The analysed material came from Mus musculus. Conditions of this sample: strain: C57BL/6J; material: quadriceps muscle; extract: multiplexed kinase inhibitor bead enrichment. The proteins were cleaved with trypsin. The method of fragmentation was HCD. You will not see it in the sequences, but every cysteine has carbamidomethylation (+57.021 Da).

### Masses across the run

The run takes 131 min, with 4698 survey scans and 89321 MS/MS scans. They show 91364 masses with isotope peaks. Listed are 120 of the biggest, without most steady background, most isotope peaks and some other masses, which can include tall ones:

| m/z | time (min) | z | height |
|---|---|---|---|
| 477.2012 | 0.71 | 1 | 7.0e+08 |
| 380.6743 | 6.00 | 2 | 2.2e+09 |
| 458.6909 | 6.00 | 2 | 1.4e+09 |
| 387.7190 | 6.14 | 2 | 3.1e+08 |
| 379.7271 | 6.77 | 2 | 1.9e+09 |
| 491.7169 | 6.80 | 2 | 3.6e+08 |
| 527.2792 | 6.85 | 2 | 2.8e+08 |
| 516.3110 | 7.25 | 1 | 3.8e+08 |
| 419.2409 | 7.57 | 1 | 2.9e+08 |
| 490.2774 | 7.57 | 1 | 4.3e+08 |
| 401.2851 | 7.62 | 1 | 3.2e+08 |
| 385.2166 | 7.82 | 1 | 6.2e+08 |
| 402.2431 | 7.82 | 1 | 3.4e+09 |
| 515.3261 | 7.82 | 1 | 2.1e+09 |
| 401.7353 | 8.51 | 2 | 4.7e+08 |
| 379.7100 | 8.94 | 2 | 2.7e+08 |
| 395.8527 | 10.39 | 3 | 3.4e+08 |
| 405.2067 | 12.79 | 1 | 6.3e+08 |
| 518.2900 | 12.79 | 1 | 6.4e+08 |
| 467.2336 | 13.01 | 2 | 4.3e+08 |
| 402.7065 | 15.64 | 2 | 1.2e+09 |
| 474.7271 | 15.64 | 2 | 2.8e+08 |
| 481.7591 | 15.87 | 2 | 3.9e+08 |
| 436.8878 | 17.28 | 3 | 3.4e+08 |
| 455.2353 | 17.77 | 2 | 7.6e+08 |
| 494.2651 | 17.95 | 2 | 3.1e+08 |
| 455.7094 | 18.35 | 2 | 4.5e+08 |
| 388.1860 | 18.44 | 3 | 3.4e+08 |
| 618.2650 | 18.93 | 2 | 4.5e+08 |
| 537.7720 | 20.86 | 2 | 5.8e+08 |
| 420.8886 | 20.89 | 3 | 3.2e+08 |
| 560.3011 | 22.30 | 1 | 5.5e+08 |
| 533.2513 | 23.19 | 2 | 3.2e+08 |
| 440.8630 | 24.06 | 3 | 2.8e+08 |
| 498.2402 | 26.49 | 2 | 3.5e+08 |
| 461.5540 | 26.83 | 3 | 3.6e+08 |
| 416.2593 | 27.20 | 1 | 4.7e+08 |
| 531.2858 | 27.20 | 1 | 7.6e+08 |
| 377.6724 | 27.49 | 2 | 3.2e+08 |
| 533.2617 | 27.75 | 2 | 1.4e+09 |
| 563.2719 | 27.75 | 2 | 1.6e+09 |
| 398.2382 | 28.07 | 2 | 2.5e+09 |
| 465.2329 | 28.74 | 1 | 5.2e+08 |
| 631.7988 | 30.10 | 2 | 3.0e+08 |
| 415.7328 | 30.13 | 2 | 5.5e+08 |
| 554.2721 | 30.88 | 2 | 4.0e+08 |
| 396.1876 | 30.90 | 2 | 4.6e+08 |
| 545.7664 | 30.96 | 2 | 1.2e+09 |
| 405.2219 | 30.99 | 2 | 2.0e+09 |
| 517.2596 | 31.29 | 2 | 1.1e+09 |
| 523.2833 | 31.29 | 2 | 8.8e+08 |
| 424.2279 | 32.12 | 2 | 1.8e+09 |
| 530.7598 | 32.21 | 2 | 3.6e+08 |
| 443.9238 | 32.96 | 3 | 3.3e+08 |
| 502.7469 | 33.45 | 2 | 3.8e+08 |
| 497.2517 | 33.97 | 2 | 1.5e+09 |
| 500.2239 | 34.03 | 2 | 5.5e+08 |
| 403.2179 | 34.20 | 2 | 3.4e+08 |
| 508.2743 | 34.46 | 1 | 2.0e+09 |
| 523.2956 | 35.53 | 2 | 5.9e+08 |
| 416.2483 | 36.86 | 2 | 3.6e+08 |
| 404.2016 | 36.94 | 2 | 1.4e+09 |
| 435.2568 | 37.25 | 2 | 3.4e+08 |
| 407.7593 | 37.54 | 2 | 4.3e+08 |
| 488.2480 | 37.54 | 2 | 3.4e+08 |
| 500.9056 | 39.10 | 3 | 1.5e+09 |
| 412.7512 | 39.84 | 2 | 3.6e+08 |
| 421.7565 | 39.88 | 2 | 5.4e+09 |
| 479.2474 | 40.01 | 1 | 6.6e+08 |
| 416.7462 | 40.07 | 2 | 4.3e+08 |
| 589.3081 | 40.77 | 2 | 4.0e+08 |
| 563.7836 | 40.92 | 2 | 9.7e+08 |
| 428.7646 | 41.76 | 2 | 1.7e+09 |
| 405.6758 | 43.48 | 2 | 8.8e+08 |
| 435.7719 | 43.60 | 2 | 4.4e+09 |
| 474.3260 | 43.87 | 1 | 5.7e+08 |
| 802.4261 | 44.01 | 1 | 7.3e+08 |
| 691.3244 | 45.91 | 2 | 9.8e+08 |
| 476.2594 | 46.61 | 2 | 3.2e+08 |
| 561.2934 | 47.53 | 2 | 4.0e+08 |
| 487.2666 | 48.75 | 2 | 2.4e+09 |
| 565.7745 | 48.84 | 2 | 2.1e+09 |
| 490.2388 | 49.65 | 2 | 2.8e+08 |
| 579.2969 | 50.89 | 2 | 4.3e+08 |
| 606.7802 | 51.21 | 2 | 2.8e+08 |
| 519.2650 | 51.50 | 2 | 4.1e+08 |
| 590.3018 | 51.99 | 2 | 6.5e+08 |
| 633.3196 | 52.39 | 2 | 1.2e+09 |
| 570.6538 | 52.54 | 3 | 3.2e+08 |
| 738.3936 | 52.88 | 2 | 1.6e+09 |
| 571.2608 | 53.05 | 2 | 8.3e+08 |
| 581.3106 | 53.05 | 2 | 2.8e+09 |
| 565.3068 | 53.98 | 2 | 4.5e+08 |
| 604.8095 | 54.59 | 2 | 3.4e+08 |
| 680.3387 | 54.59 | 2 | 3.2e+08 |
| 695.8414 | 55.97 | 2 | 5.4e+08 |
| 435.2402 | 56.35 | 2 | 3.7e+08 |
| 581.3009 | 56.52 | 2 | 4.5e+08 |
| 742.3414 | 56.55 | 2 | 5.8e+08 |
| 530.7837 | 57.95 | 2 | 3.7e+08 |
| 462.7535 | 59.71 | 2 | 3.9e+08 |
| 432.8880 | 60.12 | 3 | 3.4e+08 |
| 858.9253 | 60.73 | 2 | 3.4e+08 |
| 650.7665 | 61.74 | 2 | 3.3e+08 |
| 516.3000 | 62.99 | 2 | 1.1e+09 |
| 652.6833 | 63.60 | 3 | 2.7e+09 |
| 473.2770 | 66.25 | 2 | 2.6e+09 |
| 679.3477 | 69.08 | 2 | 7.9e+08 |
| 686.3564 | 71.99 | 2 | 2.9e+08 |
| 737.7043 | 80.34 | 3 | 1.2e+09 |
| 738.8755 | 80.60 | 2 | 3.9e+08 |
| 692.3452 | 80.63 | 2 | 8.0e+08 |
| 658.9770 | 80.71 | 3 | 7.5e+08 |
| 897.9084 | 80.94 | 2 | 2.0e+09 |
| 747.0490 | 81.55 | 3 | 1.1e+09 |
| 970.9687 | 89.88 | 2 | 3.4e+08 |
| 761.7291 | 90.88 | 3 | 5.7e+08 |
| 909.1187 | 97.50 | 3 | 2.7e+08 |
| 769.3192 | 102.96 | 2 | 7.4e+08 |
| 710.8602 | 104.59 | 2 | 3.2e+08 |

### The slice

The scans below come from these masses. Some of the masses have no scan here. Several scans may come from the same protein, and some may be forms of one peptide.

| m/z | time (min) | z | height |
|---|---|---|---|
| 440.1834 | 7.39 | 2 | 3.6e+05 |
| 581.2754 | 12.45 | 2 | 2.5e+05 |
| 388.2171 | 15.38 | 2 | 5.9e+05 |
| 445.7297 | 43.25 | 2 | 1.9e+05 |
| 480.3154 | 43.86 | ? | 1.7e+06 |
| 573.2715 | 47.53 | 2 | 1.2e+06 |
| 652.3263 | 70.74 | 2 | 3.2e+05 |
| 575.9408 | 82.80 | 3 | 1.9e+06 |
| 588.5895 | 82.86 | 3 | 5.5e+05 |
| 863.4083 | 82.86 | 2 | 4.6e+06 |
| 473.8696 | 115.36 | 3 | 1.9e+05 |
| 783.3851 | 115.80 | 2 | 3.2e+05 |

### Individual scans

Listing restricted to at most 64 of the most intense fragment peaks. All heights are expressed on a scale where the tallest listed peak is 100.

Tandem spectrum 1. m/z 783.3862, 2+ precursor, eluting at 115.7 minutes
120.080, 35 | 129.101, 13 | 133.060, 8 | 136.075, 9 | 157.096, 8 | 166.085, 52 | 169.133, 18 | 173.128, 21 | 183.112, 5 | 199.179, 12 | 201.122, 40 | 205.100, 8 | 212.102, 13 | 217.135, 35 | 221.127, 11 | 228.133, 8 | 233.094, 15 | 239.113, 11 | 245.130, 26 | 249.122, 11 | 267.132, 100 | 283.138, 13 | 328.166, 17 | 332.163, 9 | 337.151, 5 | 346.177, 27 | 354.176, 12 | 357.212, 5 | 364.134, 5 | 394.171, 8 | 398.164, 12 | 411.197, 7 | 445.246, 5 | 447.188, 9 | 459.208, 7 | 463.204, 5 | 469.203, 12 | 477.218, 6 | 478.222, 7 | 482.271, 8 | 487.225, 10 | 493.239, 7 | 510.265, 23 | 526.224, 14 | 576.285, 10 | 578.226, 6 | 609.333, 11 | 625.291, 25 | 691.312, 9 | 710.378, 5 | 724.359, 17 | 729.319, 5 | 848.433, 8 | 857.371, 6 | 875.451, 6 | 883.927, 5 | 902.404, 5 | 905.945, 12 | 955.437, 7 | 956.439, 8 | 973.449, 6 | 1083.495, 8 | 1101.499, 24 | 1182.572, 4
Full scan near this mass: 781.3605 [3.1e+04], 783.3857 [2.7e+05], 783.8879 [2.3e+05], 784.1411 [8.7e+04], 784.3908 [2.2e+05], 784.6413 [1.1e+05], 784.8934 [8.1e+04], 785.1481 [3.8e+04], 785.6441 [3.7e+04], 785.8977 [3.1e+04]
Likeliest peptide: IMTMVDPNAAGVVTF (secure, 99%)
From: Alpha-actinin-3 (Actn3, O88990)
Matched peaks: y1+ +F (166.09), y2+ +T (267.13), y9+ (875.45), b2+ +IM (245.13), b3+ +T (346.18), b4+ +M (477.22), b5+ +V (576.29), b6+ +D (691.31), b8+ +PN (902.40), b9+ +A (973.45), b11+ +AG (1101.50), y2-H2O+ (249.12), b3-H2O+ (328.17), b4-H2O+ (459.21), b9-H2O+ (955.44), b11-H2O+ (1083.50), a2+ (217.14), int. GV-CO (129.10), int. GV (157.10), int. VT-CO (173.13), int. VT-H2O (183.11), int. VT (201.12), int. MT-CO (205.10), int. PN (212.10), int. AGV (228.13), int. MT (233.09), int. PNA (283.14), int. TMV (332.16), int. PNAA (354.18), int. GVVT (357.21), int. MTM (364.13), int. DPNA (398.16), int. PNAAG (411.20), int. TMVD (447.19), int. MTMV (463.20), int. PNAAGV (510.27), imm(F) (120.08), b9-H2O+ iso1 (956.44)

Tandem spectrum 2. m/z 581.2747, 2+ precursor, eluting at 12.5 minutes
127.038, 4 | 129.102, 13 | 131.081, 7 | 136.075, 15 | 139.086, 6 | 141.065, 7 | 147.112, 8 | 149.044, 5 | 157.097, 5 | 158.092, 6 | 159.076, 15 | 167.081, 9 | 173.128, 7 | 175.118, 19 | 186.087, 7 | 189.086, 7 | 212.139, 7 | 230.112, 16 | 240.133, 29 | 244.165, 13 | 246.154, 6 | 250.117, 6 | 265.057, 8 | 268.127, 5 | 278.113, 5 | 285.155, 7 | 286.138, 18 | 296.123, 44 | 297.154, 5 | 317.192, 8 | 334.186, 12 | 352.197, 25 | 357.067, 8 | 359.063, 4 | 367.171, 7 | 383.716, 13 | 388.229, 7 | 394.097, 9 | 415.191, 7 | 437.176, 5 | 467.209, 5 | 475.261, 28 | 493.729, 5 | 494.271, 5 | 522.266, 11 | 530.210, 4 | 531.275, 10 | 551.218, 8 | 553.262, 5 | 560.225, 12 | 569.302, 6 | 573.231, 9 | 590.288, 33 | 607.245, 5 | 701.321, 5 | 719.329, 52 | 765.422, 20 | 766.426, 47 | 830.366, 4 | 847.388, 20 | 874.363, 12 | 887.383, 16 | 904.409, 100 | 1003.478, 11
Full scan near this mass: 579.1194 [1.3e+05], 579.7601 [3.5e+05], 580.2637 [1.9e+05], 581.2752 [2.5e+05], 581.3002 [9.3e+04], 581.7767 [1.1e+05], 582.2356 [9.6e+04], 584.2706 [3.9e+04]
Likeliest peptide: GTVGQEDSAAAR (secure, 99%)
From: dCTP pyrophosphatase 1 (Dctpp1, Q9QY93)
Matched peaks: y1+ +R (175.12), y2+ +A (246.15), y3+ +A (317.19), y4+ +A (388.23), y5+ +S (475.26), y6+ +D (590.29), y7+ +E (719.33), y8+ +Q (847.39), y9+ +G (904.41), y10+ +V (1003.48), b2+ +GT (159.08), y1-NH3+ (158.09), y7-H2O+ (701.32), y8-NH3+ (830.37), y8-H2O++ (415.19), y9-NH3+ (887.38), y10-NH3++ (493.73), b2-H2O+ (141.07), b3-H2O+ (240.13), b4-H2O+ (297.15), a2+ (131.08), int. VG-CO (129.10), int. VG (157.10), int. GQ (186.09), int. SAA (230.11), int. VGQ (285.16)

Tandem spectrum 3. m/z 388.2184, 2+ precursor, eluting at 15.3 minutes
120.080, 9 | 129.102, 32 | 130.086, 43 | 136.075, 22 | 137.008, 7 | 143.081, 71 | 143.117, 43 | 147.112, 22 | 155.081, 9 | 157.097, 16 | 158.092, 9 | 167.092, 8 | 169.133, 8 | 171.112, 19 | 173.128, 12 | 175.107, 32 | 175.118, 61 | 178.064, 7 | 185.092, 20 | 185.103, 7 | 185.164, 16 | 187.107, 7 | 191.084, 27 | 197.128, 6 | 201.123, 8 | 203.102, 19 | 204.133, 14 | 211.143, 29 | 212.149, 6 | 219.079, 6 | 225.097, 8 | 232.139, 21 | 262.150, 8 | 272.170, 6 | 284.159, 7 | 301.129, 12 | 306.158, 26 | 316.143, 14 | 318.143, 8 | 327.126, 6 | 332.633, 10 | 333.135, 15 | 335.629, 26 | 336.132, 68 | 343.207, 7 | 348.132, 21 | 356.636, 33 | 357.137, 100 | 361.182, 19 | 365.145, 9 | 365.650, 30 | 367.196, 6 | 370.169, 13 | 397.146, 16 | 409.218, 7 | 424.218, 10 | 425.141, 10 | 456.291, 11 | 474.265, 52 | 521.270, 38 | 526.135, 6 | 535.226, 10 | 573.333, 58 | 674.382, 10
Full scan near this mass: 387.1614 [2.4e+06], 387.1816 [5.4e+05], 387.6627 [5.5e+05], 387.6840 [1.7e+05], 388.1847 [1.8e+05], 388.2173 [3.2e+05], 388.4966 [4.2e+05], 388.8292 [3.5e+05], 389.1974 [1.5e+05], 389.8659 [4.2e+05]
Likeliest peptide: TTVIEGR (secure, 99%)
From: Large ribosomal subunit protein mL66 (Mrps18a, Q99N85)
Matched peaks: y1+ +R (175.12), y2+ +G (232.14), y3+ +E (361.18), y4+ +I (474.27), y5+ +V (573.33), y6+ +T (674.38), b2+ +TT (203.10), y1-NH3+ (158.09), b2-H2O+ (185.09), b3-H2O+ (284.16), a2+ (175.11)

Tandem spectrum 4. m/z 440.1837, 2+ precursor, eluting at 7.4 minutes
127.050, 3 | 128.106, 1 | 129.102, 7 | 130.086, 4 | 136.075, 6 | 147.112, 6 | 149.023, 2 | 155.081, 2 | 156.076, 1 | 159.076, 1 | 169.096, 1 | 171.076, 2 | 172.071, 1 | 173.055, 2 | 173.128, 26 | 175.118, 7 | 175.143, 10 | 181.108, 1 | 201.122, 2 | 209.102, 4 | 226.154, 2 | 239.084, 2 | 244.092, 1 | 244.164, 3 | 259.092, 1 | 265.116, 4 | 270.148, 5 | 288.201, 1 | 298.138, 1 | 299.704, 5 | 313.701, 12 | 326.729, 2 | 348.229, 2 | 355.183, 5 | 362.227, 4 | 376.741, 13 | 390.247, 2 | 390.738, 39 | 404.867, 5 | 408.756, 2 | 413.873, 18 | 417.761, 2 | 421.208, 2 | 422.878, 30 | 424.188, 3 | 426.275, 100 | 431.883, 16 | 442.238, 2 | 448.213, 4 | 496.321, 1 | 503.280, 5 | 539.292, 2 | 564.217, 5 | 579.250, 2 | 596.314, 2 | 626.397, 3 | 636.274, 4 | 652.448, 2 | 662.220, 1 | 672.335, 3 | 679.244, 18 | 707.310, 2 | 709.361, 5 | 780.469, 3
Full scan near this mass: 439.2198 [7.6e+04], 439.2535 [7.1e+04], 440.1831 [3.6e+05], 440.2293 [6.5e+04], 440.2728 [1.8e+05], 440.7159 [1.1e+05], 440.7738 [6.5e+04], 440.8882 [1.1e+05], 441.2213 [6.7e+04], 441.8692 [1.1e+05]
Likeliest peptide: GDAGMSGER (probable, 90%)
From: Collagen alpha-2(IV) chain (Col4a2, P08122)
Matched peaks: y1+ +R (175.12), y4+ +SGE (448.21), y5+ +M (579.25), y6+ +G (636.27), y7+ +A (707.31), b2+ +GD (173.06), b3+ +A (244.09)

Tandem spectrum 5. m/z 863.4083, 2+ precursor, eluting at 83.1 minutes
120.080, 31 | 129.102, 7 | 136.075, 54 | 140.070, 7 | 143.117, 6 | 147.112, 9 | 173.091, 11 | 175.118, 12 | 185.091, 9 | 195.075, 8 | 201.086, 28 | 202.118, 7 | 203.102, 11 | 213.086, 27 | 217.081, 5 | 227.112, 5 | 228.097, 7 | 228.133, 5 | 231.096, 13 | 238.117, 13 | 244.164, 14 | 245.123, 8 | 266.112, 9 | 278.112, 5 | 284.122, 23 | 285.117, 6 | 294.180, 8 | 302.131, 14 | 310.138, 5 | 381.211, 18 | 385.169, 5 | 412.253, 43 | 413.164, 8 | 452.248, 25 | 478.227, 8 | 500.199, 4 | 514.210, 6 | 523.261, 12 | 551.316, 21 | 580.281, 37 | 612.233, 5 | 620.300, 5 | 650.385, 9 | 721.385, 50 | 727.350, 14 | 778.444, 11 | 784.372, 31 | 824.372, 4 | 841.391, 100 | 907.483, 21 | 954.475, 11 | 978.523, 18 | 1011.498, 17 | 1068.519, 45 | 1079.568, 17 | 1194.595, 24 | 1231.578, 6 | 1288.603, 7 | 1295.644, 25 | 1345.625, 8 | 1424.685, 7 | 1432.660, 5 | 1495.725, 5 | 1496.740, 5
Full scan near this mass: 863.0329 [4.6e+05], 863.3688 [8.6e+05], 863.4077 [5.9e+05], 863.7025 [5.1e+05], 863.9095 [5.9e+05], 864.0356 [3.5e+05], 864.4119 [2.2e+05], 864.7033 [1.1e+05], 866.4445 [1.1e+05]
Likeliest peptide: ETAETDTAEQVVASFK (secure, 99%)
From: Alpha-actinin-3 (Actn3, O88990)
Matched peaks: y1+ +K (147.11), y2+ +F (294.18), y3+ +S (381.21), y4+ +A (452.25), y5+ +V (551.32), y6+ +V (650.39), y7+ +Q (778.44), y8+ +E (907.48), y9+ +A (978.52), y10+ +T (1079.57), y11+ +D (1194.60), y12+ +T (1295.64), y13+ +E (1424.69), y14+ +A (1495.73), b2+ +ET (231.10), b3+ +A (302.13), y1-H2O+ (129.10), b2-H2O+ (213.09), b3-H2O+ (284.12), b4-H2O+ (413.16), b5-H2O+ (514.21), a2+ (203.10), imm(F) (120.08), y14+ iso1 (1496.74)

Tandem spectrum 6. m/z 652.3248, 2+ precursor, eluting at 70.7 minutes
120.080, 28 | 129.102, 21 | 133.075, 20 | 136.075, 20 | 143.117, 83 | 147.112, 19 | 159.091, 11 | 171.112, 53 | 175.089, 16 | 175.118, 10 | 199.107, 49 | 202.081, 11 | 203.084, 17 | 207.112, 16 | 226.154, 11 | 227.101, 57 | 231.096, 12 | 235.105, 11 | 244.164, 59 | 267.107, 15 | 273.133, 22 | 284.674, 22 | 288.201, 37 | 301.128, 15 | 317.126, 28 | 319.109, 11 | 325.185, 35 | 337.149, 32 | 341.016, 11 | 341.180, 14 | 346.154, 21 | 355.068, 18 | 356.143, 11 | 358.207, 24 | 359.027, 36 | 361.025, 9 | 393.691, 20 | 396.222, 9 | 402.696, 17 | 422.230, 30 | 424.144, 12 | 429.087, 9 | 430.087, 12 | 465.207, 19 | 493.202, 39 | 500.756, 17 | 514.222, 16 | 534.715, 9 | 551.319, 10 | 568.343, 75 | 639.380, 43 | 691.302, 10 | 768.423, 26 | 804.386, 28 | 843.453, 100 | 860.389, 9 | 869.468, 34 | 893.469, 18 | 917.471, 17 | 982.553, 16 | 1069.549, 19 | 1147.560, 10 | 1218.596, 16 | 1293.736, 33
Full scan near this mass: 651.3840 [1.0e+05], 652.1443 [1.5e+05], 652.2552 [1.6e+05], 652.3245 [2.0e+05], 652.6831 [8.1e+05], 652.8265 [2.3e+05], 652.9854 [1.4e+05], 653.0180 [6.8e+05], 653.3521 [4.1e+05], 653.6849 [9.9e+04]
Likeliest peptide: FSPEPTLEDIR (probable, 90%)
From: dCTP pyrophosphatase 1 (Dctpp1, Q9QY93)
Matched peaks: y1+ +R (175.12), y2+ +I (288.20), y7+ (843.45), y7++ (422.23), y9+ +PE (1069.55), b2+ +FS (235.11), a2+ (207.11), imm(F) (120.08)
Likely also present: VAPEEHPTLLTEAPLNPK, 3+, precursor 652.68. Ions: y1+ (147.11), b2+ (171.11), y2+ (244.16), y3+ (358.21), y5+ (568.34), y6+ (639.38), y7+ (768.42), y8+ (869.47), y9+ (982.55), y12+ (1293.74)

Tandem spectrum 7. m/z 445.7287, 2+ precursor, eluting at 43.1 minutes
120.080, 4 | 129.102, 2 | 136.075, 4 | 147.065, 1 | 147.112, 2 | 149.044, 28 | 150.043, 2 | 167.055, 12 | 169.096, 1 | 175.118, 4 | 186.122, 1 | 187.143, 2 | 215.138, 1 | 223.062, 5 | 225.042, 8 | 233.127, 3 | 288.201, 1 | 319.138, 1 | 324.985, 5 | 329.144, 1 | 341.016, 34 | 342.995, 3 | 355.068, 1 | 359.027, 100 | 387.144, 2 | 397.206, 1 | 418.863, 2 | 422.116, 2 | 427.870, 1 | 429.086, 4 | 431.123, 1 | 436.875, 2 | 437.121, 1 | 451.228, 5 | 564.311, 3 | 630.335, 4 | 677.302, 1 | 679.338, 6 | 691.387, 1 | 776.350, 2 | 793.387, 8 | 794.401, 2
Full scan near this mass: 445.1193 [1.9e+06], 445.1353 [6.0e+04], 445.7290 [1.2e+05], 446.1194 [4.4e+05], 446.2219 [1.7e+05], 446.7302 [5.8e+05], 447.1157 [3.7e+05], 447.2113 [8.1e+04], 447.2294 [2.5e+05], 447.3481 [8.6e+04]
Likeliest peptide: PYGGMLPR (outside chance, 35%)
From: Large ribosomal subunit protein mL66 (Mrps18a, Q99N85), if the peptide is right
Matched peaks: y1+ +R (175.12), y6+ (630.34), y7+ +Y (793.39), y7++ (397.21), a2+ (233.13), imm(Y) (136.08)

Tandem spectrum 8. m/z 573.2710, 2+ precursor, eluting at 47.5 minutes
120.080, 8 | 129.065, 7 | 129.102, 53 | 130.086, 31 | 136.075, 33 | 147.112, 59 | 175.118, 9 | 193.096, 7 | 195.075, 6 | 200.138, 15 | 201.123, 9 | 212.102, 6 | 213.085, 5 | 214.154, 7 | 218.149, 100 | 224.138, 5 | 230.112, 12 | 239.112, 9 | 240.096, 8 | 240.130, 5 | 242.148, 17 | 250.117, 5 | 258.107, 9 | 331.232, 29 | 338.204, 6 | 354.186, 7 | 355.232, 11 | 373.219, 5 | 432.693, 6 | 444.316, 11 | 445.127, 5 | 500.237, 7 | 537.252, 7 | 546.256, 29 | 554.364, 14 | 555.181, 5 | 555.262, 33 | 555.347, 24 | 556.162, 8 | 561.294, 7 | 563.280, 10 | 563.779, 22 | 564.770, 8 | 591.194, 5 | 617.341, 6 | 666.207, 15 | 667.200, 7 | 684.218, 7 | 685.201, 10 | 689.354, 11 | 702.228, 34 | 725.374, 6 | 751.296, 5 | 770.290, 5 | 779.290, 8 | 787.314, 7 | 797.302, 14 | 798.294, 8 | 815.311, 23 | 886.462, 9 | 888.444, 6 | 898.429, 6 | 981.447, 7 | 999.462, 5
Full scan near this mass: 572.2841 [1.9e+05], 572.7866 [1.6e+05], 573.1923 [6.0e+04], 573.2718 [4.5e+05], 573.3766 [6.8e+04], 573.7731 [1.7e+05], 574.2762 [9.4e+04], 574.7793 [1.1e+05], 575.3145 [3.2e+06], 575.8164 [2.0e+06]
Likeliest peptide: FCCSFLLAK (uncertain, 50%)
From: Kelch-like protein 15 (Klhl15, A2AAX3), if the peptide is right
Matched peaks: y1+ +K (147.11), y2+ +A (218.15), y3+ +L (331.23), y4+ +L (444.32), b5+ (702.23), b6+ +L (815.31), y1-H2O+ (129.10), y1-NH3+ (130.09), y2-H2O+ (200.14), y2-NH3+ (201.12), y8-NH3+ (981.45), b5-H2O+ (684.22), b6-H2O+ (797.30), imm(F) (120.08)

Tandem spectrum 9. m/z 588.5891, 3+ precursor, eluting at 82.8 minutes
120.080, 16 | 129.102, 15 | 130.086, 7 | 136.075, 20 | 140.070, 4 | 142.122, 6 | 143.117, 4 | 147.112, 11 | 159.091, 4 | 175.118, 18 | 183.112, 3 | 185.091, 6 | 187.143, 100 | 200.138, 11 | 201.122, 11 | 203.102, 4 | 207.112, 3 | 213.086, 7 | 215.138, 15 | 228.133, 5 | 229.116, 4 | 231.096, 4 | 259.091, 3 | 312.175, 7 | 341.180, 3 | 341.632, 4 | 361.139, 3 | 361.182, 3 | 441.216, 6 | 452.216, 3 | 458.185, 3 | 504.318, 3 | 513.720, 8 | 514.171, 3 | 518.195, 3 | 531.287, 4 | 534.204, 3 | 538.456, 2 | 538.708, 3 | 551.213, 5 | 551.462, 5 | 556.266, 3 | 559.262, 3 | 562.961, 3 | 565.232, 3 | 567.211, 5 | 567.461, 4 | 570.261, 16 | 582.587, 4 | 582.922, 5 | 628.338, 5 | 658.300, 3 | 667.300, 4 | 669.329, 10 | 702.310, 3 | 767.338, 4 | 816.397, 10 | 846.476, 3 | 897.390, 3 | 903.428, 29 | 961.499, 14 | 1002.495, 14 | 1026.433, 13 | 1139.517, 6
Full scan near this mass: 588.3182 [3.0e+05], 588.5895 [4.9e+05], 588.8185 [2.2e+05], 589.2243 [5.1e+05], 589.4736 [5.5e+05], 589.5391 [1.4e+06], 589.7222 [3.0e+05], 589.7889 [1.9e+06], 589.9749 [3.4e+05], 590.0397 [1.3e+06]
Likeliest peptide: ETAETDTAEQVVASFK, carrying a calcium ion in place of two protons (+37.947 Da) at an undetermined site (uncertain, 40%)
From: Alpha-actinin-3 (Actn3, O88990), if the peptide is right
Matched peaks: y1+ +K (147.11), y10++ (559.26), y12++ +TD (667.30), y14++ +AE (767.34), b2+ +ET (231.10), y1-H2O+ (129.10), y1-NH3+ (130.09), y12-H2O++ (658.30), b2-H2O+ (213.09), a2+ (203.10), parent-H2O+++ (582.59), imm(F) (120.08), parent-H2O+++ iso1 (582.92)

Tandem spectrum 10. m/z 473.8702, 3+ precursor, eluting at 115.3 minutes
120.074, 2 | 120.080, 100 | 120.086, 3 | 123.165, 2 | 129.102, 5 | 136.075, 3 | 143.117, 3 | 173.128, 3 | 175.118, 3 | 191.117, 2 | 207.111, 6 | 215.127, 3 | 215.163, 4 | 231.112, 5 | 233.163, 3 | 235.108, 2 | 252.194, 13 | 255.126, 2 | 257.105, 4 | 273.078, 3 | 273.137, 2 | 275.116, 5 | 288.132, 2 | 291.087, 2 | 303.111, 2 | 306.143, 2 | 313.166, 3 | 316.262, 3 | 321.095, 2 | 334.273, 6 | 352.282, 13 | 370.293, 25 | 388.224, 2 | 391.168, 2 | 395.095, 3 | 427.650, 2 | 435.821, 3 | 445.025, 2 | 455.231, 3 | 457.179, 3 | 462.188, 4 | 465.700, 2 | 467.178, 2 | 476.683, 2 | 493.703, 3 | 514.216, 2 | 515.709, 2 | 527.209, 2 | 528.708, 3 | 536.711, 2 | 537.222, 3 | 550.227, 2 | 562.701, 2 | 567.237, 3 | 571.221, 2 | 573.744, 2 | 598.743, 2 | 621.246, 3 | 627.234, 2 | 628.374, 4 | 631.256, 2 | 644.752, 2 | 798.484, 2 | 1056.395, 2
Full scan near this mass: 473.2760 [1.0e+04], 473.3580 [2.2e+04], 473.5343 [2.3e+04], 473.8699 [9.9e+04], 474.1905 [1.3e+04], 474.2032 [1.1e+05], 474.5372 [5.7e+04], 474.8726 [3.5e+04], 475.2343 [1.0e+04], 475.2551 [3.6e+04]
Likeliest peptide: none found

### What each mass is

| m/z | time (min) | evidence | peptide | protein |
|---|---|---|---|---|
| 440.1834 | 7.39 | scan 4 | GDAGMSGER | Col4a2 |
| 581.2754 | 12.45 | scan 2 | GTVGQEDSAAAR | Dctpp1 |
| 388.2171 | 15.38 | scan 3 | TTVIEGR | Mrps18a |
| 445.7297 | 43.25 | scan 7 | PYGGMLPR (only a guess) | Mrps18a, if the peptide is right |
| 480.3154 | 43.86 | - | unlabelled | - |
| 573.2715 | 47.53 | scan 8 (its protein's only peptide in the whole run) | FCCSFLLAK (uncertain) | Klhl15, if the peptide is right (rests on one peptide) |
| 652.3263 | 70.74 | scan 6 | FSPEPTLEDIR | Dctpp1 |
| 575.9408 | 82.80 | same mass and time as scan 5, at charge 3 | ETAETDTAEQVVASFK | Actn3 |
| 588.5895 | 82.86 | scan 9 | ETAETDTAEQVVASFK, carrying a calcium ion in place of two protons (+37.947 Da) at an undetermined site (only a guess) | Actn3, if the peptide is right |
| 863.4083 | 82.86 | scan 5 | ETAETDTAEQVVASFK | Actn3 |
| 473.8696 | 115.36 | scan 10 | unlabelled | - |
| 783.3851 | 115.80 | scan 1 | IMTMVDPNAAGVVTF | Actn3 |

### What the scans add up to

- Scans 1 and 5: 2 peptides of Alpha-actinin-3 (Actn3, O88990). These scans cover residues 803-817 and 827-842 of its 900 residues. Scan 9 may belong here too.
- Scans 2 and 6: 2 peptides of dCTP pyrophosphatase 1 (Dctpp1, Q9QY93). These scans cover residues 10-21 and 25-35 of its 170 residues.